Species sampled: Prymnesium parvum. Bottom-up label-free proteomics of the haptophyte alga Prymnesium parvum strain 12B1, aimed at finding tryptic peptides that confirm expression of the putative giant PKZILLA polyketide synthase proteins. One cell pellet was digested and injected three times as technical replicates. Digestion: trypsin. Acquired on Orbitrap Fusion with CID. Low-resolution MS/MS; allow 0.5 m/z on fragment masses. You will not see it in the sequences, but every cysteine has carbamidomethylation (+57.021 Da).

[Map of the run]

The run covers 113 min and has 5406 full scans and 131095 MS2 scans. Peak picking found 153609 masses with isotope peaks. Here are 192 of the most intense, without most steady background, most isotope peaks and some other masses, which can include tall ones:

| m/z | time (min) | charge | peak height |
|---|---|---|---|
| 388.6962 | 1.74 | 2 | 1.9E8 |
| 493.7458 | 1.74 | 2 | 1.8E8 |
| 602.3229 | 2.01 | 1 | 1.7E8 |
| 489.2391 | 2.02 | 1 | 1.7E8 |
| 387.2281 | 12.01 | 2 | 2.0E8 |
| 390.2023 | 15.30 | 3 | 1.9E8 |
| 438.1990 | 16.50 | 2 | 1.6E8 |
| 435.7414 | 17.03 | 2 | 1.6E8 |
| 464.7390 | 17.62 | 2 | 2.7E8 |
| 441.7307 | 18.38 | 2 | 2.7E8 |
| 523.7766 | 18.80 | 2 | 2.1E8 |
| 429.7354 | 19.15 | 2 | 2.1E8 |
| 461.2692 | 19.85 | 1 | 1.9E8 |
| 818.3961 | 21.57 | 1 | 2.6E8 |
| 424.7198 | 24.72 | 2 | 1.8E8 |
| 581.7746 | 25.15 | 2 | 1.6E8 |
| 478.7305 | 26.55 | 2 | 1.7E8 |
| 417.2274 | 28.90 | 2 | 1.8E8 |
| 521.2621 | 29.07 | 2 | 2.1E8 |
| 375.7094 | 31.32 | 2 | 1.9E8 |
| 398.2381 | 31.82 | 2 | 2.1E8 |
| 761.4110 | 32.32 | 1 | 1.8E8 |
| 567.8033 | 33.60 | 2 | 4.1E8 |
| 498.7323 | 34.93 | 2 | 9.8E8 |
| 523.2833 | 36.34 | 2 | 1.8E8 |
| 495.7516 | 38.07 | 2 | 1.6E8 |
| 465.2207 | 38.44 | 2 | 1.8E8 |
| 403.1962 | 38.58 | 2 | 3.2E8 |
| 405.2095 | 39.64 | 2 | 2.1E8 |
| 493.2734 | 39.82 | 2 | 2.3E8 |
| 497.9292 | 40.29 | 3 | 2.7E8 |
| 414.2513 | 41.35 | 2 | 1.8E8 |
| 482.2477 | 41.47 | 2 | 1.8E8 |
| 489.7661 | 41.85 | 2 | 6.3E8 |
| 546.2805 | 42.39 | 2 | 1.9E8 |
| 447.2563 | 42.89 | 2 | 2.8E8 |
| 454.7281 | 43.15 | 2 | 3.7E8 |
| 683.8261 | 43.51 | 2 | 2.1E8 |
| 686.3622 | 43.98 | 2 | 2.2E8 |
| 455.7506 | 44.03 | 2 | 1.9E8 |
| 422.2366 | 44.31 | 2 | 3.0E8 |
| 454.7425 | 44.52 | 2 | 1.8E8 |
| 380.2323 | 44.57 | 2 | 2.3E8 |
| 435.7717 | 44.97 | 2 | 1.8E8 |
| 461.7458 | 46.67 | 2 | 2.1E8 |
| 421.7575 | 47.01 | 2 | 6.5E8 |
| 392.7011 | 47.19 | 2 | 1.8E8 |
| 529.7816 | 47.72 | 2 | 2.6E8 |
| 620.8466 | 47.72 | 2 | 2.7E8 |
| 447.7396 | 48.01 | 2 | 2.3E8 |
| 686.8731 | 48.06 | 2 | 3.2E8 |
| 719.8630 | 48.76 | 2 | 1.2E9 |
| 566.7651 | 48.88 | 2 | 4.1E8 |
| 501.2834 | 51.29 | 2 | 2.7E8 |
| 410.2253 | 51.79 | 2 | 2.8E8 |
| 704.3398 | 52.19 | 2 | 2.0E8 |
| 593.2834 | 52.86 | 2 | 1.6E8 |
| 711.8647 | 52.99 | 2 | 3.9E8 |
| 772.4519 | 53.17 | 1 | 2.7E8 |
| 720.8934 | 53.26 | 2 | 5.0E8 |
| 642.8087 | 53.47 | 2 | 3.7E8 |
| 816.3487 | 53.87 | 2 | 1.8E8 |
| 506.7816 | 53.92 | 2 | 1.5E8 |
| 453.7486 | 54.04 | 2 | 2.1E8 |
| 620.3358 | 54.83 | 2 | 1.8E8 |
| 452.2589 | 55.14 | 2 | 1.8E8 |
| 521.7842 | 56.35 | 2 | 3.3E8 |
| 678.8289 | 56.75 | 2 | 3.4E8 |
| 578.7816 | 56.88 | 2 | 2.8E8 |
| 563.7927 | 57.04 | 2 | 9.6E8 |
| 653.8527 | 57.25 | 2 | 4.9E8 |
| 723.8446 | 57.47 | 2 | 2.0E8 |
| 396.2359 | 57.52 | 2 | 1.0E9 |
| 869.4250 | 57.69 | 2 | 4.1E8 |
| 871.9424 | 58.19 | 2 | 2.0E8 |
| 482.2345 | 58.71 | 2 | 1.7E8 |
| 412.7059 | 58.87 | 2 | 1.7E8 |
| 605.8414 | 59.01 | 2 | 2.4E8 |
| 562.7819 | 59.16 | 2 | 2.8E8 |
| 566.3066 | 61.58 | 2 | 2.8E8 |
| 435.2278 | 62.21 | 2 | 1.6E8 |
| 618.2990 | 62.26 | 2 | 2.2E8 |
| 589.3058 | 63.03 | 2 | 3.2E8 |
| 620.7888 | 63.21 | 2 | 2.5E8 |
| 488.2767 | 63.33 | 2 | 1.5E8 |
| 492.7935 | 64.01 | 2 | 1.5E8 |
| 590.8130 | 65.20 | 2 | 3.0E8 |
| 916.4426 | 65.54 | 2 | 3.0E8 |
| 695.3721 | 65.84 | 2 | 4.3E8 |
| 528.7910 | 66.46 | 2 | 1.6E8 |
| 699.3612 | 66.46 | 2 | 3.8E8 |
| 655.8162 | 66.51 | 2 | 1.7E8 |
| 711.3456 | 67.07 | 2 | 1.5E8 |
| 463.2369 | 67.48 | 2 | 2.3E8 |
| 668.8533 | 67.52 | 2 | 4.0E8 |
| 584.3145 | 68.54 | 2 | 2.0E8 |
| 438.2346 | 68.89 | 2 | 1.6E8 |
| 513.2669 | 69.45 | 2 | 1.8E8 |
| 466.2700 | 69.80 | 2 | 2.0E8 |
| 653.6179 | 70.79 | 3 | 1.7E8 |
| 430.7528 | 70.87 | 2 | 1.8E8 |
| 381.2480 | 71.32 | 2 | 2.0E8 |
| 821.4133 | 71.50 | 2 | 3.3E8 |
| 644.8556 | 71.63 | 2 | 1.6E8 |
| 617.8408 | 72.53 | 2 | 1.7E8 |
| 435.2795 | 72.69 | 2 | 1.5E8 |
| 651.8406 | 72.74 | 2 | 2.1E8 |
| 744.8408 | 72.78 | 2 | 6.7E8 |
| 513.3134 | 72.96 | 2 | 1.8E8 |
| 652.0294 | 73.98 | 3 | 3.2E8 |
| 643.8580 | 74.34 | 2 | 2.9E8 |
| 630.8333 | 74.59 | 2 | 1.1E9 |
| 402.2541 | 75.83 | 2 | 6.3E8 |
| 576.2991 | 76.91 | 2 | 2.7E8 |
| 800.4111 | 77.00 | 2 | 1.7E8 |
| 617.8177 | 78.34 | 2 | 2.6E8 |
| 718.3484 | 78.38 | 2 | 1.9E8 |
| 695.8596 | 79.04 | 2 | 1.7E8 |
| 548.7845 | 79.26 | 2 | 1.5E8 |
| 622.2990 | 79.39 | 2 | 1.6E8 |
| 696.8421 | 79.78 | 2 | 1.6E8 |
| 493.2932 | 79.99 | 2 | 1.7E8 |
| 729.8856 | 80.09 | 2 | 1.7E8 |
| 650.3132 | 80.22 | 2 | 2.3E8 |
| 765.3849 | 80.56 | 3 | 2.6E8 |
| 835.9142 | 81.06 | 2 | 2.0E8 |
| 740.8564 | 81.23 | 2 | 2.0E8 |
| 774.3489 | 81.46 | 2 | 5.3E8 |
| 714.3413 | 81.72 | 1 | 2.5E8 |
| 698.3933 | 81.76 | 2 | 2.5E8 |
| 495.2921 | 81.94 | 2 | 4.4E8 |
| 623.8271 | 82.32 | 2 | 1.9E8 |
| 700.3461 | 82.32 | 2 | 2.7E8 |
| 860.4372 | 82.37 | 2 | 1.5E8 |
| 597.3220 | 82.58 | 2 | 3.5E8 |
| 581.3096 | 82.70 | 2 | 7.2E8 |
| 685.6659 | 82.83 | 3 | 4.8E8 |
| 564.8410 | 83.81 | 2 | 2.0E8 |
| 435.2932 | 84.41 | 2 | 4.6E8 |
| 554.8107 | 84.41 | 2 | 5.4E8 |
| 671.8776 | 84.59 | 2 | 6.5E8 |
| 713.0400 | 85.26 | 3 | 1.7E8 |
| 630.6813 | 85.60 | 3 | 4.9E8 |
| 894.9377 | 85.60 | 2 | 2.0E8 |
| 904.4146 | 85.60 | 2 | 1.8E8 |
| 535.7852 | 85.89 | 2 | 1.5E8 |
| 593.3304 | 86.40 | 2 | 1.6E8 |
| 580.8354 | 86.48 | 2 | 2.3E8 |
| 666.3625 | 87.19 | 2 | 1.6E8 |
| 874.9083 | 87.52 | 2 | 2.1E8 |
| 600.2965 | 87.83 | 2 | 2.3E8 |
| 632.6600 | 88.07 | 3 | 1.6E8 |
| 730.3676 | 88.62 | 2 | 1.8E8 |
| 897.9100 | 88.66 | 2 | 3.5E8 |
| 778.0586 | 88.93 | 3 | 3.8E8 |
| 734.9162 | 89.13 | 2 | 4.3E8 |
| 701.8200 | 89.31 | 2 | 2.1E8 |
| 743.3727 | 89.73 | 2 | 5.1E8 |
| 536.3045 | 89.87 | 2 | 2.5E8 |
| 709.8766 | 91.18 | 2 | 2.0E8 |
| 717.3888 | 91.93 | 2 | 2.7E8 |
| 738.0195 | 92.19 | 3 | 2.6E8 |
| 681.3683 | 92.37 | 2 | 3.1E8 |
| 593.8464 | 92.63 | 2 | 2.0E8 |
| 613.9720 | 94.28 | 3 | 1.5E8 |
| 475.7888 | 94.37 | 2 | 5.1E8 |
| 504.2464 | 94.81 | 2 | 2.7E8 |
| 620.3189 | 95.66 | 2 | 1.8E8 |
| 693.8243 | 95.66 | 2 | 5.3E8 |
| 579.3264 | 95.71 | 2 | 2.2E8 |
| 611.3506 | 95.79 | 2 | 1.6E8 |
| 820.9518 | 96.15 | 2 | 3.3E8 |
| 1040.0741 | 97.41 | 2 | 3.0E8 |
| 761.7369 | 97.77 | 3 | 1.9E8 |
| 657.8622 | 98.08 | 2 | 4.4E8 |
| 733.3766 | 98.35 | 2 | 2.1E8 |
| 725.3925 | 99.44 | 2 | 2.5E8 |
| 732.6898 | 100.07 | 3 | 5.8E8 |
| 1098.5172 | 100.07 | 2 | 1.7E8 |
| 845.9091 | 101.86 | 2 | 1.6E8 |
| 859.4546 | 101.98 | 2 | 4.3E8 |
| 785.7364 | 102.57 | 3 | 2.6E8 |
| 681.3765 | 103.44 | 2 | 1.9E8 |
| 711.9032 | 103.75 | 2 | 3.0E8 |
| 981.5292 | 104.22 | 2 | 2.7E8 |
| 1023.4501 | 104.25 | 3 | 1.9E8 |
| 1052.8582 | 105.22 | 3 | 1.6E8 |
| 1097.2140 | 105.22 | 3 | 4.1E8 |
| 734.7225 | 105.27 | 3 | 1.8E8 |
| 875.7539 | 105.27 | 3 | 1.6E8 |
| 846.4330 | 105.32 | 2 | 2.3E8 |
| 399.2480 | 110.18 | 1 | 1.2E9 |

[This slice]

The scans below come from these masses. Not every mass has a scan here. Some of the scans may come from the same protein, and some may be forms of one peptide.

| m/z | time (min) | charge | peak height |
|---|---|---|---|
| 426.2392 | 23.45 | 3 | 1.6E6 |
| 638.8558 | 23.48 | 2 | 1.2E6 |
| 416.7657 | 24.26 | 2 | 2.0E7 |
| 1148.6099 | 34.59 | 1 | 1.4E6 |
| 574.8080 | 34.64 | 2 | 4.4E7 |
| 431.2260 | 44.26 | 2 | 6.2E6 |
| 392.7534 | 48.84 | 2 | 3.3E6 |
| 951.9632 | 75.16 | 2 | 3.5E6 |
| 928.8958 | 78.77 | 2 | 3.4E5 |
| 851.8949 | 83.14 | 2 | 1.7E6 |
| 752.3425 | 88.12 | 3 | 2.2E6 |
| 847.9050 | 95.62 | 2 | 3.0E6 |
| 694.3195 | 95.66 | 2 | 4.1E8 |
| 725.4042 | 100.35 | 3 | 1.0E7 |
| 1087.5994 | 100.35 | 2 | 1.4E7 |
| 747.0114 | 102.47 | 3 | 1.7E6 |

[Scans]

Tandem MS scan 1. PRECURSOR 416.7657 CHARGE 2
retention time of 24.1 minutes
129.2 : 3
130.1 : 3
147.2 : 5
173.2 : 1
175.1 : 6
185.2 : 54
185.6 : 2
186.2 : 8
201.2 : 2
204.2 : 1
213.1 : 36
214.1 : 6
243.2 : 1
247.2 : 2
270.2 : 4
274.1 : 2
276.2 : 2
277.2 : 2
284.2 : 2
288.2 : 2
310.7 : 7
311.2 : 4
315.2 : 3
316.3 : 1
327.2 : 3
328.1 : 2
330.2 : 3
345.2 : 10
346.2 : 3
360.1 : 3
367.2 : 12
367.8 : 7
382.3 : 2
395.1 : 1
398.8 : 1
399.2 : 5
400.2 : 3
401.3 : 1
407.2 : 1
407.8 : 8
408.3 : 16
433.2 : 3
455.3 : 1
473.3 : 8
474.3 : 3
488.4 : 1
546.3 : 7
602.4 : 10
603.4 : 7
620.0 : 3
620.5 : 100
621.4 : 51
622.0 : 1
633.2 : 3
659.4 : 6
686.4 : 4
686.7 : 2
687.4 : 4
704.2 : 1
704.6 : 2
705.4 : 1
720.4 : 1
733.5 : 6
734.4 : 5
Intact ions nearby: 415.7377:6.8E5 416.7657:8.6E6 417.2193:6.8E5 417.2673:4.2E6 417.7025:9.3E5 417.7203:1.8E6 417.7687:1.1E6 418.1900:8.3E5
Sequences that fit:
1. VLFKPTK - likely, 75%
Assigned peaks:
129.2 y1-H2O
147.2 y1
185.2 a2
213.1 b2
310.7 y5 2+
327.2 y3-H2O
345.2 y3
367.2 y6 2+
407.8 p-H2O 2+
473.3 y4
474.3 y4 isotope
602.4 y5-H2O
620.5 y5
621.4 y5 isotope
686.4 b6
733.5 y6

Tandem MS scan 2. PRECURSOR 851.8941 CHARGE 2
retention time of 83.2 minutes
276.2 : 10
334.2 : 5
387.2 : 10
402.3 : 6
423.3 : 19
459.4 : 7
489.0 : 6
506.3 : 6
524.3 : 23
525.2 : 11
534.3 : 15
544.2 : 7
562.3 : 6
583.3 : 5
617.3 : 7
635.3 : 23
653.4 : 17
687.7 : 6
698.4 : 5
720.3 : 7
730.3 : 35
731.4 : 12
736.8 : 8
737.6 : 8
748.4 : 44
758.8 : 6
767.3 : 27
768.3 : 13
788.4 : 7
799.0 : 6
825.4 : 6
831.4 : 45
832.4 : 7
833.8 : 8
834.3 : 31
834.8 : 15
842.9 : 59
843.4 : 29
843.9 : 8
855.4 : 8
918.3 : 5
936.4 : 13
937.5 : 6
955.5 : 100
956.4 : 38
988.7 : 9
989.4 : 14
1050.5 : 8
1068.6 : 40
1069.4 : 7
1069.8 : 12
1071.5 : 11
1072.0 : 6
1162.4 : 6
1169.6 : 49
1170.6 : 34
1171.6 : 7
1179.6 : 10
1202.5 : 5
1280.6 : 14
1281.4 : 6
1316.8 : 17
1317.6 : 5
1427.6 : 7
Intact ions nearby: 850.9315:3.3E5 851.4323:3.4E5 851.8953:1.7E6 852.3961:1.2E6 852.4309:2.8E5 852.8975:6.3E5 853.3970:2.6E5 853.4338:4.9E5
Sequences that fit:
1. GEEAFTLTSNETFTR - confident, 99%
Assigned peaks:
276.2 y2
387.2 b4
423.3 y3
524.3 y4
534.3 b5
617.3 b6-H2O
635.3 b6
653.4 y5
720.3 a7
730.3 b7-H2O
731.4 b7-H2O isotope
748.4 b7
767.3 y6
768.3 y6 isotope
831.4 b8-H2O
832.4 b8-H2O isotope
842.9 p-H2O 2+
918.3 b9-H2O
936.4 b9
955.5 y8
956.4 y8 isotope
1050.5 b10
1068.6 y9
1069.4 y9 isotope
1169.6 y10
1170.6 y10 isotope
1179.6 b11
1280.6 b12
1316.8 y11
1317.6 y11 isotope
1427.6 b13

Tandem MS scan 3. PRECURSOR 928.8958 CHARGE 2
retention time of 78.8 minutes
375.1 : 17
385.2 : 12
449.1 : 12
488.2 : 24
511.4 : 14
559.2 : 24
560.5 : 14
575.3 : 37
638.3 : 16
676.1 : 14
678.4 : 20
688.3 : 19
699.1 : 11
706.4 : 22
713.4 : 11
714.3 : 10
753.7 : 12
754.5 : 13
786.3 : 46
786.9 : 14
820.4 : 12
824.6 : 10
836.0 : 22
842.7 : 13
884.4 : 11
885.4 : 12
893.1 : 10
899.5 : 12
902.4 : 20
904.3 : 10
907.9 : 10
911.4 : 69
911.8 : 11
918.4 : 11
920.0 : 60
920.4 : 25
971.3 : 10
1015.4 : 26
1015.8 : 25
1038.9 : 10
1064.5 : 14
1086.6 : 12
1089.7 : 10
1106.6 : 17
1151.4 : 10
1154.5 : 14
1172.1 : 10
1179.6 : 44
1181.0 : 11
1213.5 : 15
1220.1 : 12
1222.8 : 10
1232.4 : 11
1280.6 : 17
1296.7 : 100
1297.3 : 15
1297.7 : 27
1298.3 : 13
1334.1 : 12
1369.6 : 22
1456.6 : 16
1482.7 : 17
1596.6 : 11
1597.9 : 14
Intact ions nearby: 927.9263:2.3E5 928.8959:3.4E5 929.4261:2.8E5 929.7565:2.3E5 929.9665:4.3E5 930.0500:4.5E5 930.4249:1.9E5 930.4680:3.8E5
Sequences that fit:
1. DAVDGGYDEDGGFAINGGK - confident, 99%
Assigned peaks:
375.1 y4
488.2 y5
559.2 y6
678.4 b7
706.4 y7
786.3 y16 2+
820.4 y9
836.0 y17 2+
904.3 b9-H2O
918.4 y10-NH3
920.0 p-H2O 2+
1064.5 y11
1151.4 b12
1179.6 y12
1280.6 b13-H2O
1369.6 b14
1456.6 y15
1482.7 b15
1596.6 b16

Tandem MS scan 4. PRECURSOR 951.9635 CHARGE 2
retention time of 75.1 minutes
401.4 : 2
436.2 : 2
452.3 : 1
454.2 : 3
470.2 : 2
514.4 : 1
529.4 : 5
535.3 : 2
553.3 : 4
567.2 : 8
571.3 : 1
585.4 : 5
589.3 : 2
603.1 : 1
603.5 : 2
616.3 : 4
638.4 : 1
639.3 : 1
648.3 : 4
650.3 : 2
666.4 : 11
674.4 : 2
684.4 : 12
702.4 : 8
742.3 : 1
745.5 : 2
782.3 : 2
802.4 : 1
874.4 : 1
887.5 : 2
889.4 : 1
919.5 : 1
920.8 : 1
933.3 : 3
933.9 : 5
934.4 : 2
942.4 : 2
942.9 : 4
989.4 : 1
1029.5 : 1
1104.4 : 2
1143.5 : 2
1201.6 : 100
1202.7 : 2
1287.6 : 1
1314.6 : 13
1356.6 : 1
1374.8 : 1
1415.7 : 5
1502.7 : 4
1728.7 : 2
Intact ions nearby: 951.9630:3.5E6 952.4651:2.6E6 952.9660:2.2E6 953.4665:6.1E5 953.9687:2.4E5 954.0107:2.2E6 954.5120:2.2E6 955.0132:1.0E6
Sequences that fit:
1. VSLTSTLPDDEESPSVAR - confident, 99%
Assigned peaks:
401.4 b4
529.4 y5
571.3 b6-H2O
589.3 b6
616.3 y6
674.4 a7
684.4 b7-H2O
702.4 b7
745.5 y7
942.9 p-H2O 2+
1029.5 b10
1201.6 y11
1202.7 y11 isotope
1287.6 b12
1314.6 y12
1356.6 b13-H2O
1415.7 y13
1502.7 y14

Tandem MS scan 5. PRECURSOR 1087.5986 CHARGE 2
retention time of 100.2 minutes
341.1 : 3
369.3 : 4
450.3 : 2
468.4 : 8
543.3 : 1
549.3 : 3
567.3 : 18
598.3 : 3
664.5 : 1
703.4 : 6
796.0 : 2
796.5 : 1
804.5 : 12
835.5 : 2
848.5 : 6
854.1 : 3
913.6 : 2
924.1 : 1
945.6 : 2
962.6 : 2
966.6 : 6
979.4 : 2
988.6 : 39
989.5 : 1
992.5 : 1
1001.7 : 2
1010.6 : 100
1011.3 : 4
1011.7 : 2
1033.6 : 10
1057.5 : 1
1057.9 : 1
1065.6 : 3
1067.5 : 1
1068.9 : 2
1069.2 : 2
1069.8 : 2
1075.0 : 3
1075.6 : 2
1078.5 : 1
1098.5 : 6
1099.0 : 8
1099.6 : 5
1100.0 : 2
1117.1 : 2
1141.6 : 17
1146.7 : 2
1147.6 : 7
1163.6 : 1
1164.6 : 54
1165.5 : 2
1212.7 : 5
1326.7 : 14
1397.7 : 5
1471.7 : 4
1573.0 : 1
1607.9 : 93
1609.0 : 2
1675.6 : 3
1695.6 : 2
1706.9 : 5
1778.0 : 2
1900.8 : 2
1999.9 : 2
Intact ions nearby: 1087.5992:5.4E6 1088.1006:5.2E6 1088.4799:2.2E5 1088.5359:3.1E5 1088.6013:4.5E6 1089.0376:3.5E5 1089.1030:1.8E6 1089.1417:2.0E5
Sequences that fit:
1. VVPTAVPLANAMPPITQAEVR - confident, 99%
Assigned peaks:
369.3 a4
450.3 b5-H2O
468.4 b5
549.3 b6-H2O
567.3 b6
703.4 y6
804.5 y15 2+
848.5 b9
854.1 y16 2+
913.6 y8
945.6 b10-NH3
962.6 b10
988.6 y19 2+
1010.6 y9
1033.6 b11
1141.6 y10
1146.7 b12-H2O
1147.6 b12-NH3
1164.6 b12
1165.5 b12 isotope
1212.7 y11
1326.7 y12
1397.7 y13
1607.9 y15
1609.0 y15 isotope
1706.9 y16

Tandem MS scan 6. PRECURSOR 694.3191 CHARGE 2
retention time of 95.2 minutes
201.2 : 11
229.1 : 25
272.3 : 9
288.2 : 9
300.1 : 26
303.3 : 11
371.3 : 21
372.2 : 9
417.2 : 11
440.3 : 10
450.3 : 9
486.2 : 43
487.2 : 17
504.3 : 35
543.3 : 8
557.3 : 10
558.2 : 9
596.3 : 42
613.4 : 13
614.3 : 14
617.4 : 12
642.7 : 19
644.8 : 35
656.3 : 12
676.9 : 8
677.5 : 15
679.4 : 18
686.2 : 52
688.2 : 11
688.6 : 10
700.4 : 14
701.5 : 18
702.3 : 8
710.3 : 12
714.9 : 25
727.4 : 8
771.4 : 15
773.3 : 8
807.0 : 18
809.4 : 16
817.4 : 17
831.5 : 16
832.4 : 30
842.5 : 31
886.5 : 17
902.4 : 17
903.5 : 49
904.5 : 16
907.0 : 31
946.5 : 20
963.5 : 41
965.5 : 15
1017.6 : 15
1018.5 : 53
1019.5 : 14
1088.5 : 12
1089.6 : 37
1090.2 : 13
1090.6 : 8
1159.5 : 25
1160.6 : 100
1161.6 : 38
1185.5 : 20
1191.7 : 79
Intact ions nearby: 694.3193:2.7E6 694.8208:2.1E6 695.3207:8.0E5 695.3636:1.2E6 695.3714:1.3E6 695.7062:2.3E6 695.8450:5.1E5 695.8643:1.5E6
Sequences that fit:
1. PMAADAMSYFVGK - confident, 99%
Assigned peaks:
201.2 a2
229.1 b2
300.1 b3
303.3 y3
371.3 b4
450.3 y4
486.2 b5
487.2 b5 isotope
557.3 b6
596.3 y5-NH3
613.4 y5
686.2 p-NH3 2+
688.2 b7
700.4 y6
831.5 y7
902.4 y8
1017.6 y9
1088.5 y10
1159.5 y11

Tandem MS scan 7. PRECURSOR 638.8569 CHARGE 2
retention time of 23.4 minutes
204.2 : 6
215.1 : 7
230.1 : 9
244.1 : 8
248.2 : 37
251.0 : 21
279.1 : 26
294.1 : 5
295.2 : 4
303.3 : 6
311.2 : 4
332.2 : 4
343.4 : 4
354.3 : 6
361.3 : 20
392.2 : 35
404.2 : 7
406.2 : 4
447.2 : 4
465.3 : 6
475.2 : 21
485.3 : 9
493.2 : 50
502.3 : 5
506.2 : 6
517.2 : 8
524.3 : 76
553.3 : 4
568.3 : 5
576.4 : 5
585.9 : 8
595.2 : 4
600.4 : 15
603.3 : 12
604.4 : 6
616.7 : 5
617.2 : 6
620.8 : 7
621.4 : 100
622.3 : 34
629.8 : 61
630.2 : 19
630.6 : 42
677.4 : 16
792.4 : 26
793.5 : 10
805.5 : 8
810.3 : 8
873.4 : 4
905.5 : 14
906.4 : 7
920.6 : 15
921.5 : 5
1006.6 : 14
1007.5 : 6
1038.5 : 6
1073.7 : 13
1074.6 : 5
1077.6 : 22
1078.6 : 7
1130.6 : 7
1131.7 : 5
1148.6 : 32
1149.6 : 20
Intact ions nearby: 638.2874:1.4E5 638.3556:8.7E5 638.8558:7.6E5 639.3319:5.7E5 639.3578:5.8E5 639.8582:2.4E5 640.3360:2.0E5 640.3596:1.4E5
Sequences that fit:
1. KAATIDTTATVGK - confident, 99%
Assigned peaks:
204.2 y2
303.3 y3
354.3 b4-H2O
404.2 y4
475.2 y5
485.3 b5
576.4 y6
600.4 b6
629.8 p-H2O 2+
677.4 y7
792.4 y8
793.5 y8 isotope
873.4 b9
905.5 y9
906.4 y9 isotope
1006.6 y10
1007.5 y10 isotope
1073.7 b11
1074.6 b11 isotope
1077.6 y11
1078.6 y11 isotope
1148.6 y12
1149.6 y12 isotope

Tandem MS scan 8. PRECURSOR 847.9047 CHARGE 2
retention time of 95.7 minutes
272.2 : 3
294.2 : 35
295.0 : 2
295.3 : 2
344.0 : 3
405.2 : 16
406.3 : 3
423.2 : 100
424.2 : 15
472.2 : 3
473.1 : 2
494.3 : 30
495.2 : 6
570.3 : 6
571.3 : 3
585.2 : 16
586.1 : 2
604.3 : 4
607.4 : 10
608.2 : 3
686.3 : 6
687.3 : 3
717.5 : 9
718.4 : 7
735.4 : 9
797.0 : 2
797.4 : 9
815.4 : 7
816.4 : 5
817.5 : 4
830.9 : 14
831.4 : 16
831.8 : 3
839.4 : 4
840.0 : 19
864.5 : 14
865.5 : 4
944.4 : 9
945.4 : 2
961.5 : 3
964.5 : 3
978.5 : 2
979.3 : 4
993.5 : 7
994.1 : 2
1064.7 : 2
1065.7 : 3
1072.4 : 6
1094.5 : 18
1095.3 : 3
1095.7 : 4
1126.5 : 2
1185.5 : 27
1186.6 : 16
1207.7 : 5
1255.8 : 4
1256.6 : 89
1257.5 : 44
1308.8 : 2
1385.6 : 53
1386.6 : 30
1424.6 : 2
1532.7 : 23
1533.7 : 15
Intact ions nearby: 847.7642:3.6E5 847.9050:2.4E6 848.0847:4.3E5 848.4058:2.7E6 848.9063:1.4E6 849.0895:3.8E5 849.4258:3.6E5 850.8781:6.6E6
Sequences that fit:
1. GGDSANETFVFANLPR - likely, 70%
Assigned peaks:
272.2 y2
570.3 y5
571.3 y5 isotope
717.5 y6
961.5 b10-NH3
978.5 b10
1064.7 y9

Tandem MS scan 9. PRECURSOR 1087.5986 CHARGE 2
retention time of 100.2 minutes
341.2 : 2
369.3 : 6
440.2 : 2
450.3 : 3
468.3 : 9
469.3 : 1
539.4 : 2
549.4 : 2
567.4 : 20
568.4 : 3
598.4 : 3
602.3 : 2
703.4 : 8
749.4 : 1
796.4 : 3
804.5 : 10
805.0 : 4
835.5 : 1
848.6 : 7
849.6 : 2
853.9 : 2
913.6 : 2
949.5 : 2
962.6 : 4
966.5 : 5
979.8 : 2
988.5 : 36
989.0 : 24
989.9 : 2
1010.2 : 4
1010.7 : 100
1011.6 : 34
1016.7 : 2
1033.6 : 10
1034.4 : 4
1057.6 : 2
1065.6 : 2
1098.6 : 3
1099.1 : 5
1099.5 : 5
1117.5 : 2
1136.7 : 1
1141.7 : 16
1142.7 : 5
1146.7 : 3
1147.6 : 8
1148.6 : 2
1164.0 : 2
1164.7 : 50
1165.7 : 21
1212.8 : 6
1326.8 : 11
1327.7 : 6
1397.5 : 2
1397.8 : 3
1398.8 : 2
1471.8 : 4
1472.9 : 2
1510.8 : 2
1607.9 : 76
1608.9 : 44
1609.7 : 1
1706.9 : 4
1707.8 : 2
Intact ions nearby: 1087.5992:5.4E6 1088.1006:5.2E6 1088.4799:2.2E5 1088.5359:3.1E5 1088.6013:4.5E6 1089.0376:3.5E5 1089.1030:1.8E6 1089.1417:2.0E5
The same precursor as scan 5 and at about the same time. The peaks in common include that scan's y10, y11, y12, y13, y15, y15 2+, y16 and y19 2+.
Sequences that fit:
1. VVPTAVPLANAMPPITQAEVR - confident, 99%
Assigned peaks:
369.3 a4
450.3 b5-H2O
468.3 b5
469.3 b5 isotope
549.4 b6-H2O
567.4 b6
568.4 b6 isotope
602.3 y5
703.4 y6
804.5 y15 2+
848.6 b9
849.6 b9 isotope
913.6 y8
962.6 b10
988.5 y19 2+
1010.7 y9
1011.6 y9 isotope
1033.6 b11
1034.4 b11 isotope
1141.7 y10
1142.7 y10 isotope
1146.7 b12-H2O
1147.6 b12-NH3
1148.6 b12-NH3 isotope
1164.7 b12
1165.7 b12 isotope
1212.8 y11
1326.8 y12
1327.7 y12 isotope
1397.8 y13
1398.8 y13 isotope
1471.8 b15
1472.9 b15 isotope
1607.9 y15
1608.9 y15 isotope
1706.9 y16
1707.8 y16 isotope

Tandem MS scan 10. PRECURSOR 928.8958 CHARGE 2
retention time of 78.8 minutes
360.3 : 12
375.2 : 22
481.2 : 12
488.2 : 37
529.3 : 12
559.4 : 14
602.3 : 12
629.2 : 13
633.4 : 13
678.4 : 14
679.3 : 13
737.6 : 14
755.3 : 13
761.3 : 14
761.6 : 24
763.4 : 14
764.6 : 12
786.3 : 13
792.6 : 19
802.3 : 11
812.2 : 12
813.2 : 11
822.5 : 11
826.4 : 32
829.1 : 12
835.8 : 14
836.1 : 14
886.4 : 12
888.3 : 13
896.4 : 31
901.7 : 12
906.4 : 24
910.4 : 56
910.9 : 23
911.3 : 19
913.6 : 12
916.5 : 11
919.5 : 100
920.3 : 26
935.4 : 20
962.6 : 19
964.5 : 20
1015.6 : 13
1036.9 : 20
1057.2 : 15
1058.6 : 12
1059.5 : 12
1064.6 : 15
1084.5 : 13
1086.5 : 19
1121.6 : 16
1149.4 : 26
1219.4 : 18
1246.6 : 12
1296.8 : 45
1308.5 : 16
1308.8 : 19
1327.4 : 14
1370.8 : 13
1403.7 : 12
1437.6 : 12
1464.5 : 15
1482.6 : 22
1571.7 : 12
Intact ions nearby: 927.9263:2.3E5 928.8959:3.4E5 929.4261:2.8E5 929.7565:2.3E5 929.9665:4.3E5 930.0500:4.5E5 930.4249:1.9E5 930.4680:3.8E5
Same precursor as scan 3 and at about the same time. Recurring here: scan 3's b15, y4, y5, y11, y16 2+ and y17 2+.
Sequences that fit:
1. DAVDGGYDEDGGFAINGGK - confident, 99%
Assigned peaks:
375.2 y4
488.2 y5
763.4 y8
786.3 y16 2+
835.8 y17 2+
919.5 p-H2O 2+
935.4 y10
1064.6 y11
1464.5 b15-H2O
1482.6 b15
1571.7 y16

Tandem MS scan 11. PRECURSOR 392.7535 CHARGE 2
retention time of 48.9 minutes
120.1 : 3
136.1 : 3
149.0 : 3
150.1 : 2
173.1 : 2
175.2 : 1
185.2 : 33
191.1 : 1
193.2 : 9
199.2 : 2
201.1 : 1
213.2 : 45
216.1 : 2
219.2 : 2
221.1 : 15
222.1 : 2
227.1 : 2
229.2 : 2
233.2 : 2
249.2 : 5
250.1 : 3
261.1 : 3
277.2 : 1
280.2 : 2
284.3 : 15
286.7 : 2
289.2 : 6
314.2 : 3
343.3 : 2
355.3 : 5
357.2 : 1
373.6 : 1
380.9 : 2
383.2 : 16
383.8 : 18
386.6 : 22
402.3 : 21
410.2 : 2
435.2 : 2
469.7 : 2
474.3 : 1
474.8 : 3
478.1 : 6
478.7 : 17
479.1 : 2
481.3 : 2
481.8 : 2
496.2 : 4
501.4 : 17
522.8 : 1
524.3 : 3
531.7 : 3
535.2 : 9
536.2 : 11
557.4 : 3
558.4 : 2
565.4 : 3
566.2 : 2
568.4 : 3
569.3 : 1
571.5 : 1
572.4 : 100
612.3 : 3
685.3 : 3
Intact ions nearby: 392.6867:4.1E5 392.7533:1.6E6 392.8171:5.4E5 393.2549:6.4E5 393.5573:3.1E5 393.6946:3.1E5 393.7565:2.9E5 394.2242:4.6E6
Sequences that fit:
1. VLAVLNR - confident, 99%
Assigned peaks:
185.2 a2
213.2 b2
284.3 b3
289.2 y2
355.3 a4
383.2 b4
383.8 p-H2O 2+
402.3 y3
501.4 y4
572.4 y5

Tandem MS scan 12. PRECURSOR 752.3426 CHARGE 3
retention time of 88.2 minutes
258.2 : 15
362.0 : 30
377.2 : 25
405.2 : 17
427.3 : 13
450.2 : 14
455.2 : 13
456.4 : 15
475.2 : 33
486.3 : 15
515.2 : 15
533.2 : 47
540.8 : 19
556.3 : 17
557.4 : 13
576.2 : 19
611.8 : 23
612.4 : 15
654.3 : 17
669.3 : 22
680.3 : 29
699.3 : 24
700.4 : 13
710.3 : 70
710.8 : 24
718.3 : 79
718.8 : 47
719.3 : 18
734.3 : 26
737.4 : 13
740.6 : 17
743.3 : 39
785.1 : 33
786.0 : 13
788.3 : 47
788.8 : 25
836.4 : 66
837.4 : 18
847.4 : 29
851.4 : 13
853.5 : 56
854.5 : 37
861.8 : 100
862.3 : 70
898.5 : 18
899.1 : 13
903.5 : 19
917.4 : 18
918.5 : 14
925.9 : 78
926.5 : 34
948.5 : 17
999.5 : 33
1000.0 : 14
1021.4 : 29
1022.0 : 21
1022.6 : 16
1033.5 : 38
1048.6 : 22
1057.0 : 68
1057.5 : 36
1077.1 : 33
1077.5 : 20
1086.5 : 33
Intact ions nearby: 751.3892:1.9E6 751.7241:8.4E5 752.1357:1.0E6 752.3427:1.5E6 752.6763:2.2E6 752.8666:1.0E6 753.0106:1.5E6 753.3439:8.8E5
Sequences that fit:
1. AADFQFRPM[Oxidation]AADAM[Oxidation]SYFVGK - confident, 99%
Assigned peaks:
258.2 b3
405.2 b4
450.2 y4
515.2 b5-H2O
533.2 b5
540.8 b9 2+
576.2 b10 2+
611.8 b11 2+
669.3 b12 2+
680.3 b6
700.4 y6
710.3 y13 2+
788.3 y14 2+
836.4 b7
837.4 b7 isotope
847.4 y7
861.8 y15 2+
903.5 b16 2+
918.5 y8
925.9 y16 2+
999.5 y17 2+
1033.5 y9
1057.0 y18 2+

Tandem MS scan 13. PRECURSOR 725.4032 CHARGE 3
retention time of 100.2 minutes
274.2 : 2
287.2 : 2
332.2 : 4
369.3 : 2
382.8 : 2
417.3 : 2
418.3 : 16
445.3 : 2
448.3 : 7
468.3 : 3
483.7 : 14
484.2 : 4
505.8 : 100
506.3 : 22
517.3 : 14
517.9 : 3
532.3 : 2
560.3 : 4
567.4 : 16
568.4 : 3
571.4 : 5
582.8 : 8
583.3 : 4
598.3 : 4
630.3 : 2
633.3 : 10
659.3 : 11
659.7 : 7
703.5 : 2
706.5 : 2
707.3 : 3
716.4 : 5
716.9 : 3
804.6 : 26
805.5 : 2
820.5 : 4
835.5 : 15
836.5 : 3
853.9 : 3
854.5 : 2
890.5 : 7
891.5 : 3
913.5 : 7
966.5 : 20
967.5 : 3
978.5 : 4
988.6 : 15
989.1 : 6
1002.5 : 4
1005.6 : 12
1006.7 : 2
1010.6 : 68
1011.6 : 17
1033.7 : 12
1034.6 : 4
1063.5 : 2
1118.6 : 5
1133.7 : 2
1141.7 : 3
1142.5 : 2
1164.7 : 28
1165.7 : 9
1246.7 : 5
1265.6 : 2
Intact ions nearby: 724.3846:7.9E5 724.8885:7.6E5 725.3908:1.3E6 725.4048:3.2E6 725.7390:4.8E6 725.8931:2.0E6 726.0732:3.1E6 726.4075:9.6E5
The same neutral mass as scan 5, at another charge and at about the same time. The peaks in common include that scan's b12, y6, y8, y9, y10, y15 2+, y16 2+ and y19 2+.
Sequences that fit:
1. VVPTAVPLANAMPPITQAEVR - probable, 90%
Assigned peaks:
274.2 y2
369.3 a4
468.3 b5
505.8 y9 2+
517.3 b11 2+
567.4 b6
568.4 b6 isotope
571.4 y10 2+
582.8 b12 2+
703.5 y6
804.6 y15 2+
853.9 y16 2+
913.5 y8
988.6 y19 2+
1005.6 a11
1010.6 y9
1011.6 y9 isotope
1033.7 b11
1034.6 b11 isotope
1141.7 y10
1142.5 y10 isotope
1164.7 b12
1165.7 b12 isotope

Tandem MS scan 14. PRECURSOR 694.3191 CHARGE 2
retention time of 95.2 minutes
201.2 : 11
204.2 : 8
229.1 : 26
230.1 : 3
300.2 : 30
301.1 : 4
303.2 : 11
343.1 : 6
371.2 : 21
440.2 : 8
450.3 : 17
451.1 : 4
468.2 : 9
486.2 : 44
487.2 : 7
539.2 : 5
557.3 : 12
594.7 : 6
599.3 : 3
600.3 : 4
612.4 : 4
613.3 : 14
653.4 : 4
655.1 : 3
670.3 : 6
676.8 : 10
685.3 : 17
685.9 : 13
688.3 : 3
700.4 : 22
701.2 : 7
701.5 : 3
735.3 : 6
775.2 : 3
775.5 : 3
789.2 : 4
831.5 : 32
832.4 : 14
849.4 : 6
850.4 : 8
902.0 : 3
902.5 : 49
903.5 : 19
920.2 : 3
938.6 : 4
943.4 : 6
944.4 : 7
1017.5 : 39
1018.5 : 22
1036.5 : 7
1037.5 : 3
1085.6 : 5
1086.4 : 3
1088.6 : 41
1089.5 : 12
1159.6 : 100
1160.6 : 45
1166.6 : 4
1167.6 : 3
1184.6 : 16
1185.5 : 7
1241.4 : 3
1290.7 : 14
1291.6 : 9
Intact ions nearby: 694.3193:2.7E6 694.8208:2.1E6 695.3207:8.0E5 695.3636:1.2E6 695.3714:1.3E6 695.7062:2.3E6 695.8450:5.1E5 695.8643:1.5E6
The same precursor as scan 6 and at about the same time. Recurring here: that scan's y4, y5, y6, y7, y8, y9, y10 and y11.
Sequences that fit:
1. PMAADAMSYFVGK - confident, 99%
Assigned peaks:
201.2 a2
204.2 y2
229.1 b2
300.2 b3
303.2 y3
343.1 a4
371.2 b4
450.3 y4
451.1 y4 isotope
468.2 b5-H2O
486.2 b5
487.2 b5 isotope
539.2 b6-H2O
557.3 b6
613.3 y5
670.3 b7-H2O
685.3 p-H2O 2+
688.3 b7
700.4 y6
775.2 b8
831.5 y7
832.4 y7 isotope
902.5 y8
903.5 y8 isotope
938.6 b9
1017.5 y9
1018.5 y9 isotope
1085.6 b10
1086.4 b10 isotope
1088.6 y10
1089.5 y10 isotope
1159.6 y11
1160.6 y11 isotope
1166.6 b11-H2O
1167.6 b11-H2O isotope
1184.6 b11
1185.5 b11 isotope
1290.7 y12
1291.6 y12 isotope

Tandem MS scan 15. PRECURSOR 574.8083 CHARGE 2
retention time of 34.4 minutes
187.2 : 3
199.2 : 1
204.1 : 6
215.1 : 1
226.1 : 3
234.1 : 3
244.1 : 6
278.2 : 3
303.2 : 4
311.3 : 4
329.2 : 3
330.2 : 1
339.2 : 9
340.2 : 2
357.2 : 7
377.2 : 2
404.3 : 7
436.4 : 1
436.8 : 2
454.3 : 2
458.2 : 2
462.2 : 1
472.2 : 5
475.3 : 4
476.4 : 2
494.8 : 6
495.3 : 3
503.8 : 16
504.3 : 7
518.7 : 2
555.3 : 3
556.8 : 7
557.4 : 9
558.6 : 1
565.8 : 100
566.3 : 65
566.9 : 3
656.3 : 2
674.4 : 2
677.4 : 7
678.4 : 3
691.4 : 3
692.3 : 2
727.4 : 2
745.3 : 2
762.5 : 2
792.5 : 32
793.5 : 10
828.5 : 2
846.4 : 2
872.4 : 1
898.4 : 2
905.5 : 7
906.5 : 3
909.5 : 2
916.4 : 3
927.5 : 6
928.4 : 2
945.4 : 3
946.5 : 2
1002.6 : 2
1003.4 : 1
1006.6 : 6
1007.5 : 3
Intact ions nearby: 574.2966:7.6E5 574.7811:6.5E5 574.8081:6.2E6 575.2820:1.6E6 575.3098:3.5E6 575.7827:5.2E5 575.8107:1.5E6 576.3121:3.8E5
Against scan 7, the neutral mass is about 128.10 Da lighter. Recurring here: scan 7's y2, y3, y4, y5, y7, y8, y9 and y10. Shifted by that mass: scan 7's b5 to 357.2 (b4 here), b6 to 472.2 (b5 here), b9 to 745.3 (b8 here), b11 to 945.4 (b10 here).
Sequences that fit:
1. AATIDTTATVGK - confident, 99%
Assigned peaks:
204.1 y2
226.1 b3-H2O
244.1 b3
303.2 y3
329.2 a4
339.2 b4-H2O
357.2 b4
404.3 y4
472.2 b5
475.3 y5
503.8 y10 2+
555.3 b6-H2O
565.8 p-H2O 2+
674.4 b7
677.4 y7
678.4 y7 isotope
727.4 b8-H2O
745.3 b8
792.5 y8
793.5 y8 isotope
846.4 b9
905.5 y9
906.5 y9 isotope
927.5 b10-H2O
928.4 b10-H2O isotope
945.4 b10
946.5 b10 isotope
1006.6 y10
1007.5 y10 isotope

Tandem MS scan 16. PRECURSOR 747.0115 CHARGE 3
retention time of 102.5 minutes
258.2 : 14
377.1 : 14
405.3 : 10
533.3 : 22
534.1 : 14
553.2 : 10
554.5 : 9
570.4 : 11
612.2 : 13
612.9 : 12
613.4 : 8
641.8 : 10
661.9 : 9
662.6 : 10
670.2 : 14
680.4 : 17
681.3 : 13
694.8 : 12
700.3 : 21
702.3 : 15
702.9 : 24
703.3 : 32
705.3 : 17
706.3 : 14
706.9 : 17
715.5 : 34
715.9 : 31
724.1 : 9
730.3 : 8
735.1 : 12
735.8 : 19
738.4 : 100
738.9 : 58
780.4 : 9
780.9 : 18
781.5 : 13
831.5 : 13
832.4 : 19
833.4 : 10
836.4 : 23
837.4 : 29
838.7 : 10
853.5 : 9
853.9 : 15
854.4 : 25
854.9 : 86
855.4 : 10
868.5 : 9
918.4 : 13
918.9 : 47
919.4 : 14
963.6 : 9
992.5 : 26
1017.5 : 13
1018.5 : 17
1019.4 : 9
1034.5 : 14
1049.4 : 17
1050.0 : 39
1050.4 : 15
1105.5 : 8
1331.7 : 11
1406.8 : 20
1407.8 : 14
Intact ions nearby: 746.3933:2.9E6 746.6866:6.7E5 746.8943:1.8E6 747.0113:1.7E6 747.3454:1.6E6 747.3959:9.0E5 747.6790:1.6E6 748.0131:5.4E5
Compared with scan 12, this peptide measures about 15.99 Da lighter. Recurring here: scan 12's b3, b4, b5, b6, b7 and y6. Shifted by that mass, divided by the ion's charge: that scan's y7 to 831.5, y9 to 1017.5, y13 2+ to 702.3, y16 2+ to 918.4, y18 2+ to 1049.4.
Sequences that fit:
1. AADFQFRPM[Oxidation]AADAMSYFVGK - confident, 98%
Assigned peaks:
258.2 b3
405.3 b4
533.3 b5
680.4 b6
700.3 y6
702.3 y13 2+
705.3 b13 2+
780.9 y14 2+
831.5 y7
836.4 b7
854.4 y15 2+
918.4 y16 2+
1017.5 y9
1018.5 b18 2+
1049.4 y18 2+

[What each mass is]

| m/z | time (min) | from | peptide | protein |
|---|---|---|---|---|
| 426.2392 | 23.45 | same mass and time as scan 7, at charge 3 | KAATIDTTATVGK | Uncharacterized protein (A0AB34IJH0) |
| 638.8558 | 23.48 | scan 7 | KAATIDTTATVGK | Uncharacterized protein (A0AB34IJH0) |
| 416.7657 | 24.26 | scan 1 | VLFKPTK (uncertain) | Uncharacterized protein (A0AB34IJH0), if the peptide is right |
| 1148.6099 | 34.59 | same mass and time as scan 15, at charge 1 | AATIDTTATVGK | Uncharacterized protein (A0AB34IJH0) |
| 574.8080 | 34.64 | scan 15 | AATIDTTATVGK | Uncharacterized protein (A0AB34IJH0) |
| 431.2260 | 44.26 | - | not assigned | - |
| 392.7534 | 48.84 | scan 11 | VLAVLNR | Uncharacterized protein (A0AB34JE04) |
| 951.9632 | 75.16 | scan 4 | VSLTSTLPDDEESPSVAR | Uncharacterized protein (A0AB34JE04) |
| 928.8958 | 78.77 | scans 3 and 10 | DAVDGGYDEDGGFAINGGK | Uncharacterized protein (A0AB34IJH0) |
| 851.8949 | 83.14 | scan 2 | GEEAFTLTSNETFTR | Uncharacterized protein (A0AB34JE04) |
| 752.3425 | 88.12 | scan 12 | AADFQFRPM[Oxidation]AADAM[Oxidation]SYFVGK | Uncharacterized protein (A0AB34IJH0) |
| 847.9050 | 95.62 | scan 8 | GGDSANETFVFANLPR (uncertain) | Uncharacterized protein (A0AB34JE04), if the peptide is right |
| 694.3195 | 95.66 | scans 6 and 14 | PMAADAMSYFVGK | Uncharacterized protein (A0AB34IJH0) |
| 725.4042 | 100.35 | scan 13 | VVPTAVPLANAMPPITQAEVR | Uncharacterized protein (A0AB34IJH0) |
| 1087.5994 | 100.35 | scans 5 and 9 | VVPTAVPLANAMPPITQAEVR | Uncharacterized protein (A0AB34IJH0) |
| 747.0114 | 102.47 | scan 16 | AADFQFRPM[Oxidation]AADAMSYFVGK | Uncharacterized protein (A0AB34IJH0) |

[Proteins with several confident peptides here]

- Scans 2, 4 and 11: 3 peptides of Uncharacterized protein (AB1Y20_023525, A0AB34JE04). These scans cover residues 163-195 and 197-203 of its 299 residues. Scan 8 may belong here too.
- Scans 3, 5, 6, 7, 9, 10, 12, 13, 14, 15 and 16: 6 peptides of Uncharacterized protein (AB1Y20_011558, A0AB34IJH0). These scans cover residues 38-71 and 120-158 of its 720 residues. Scan 1 may belong here too.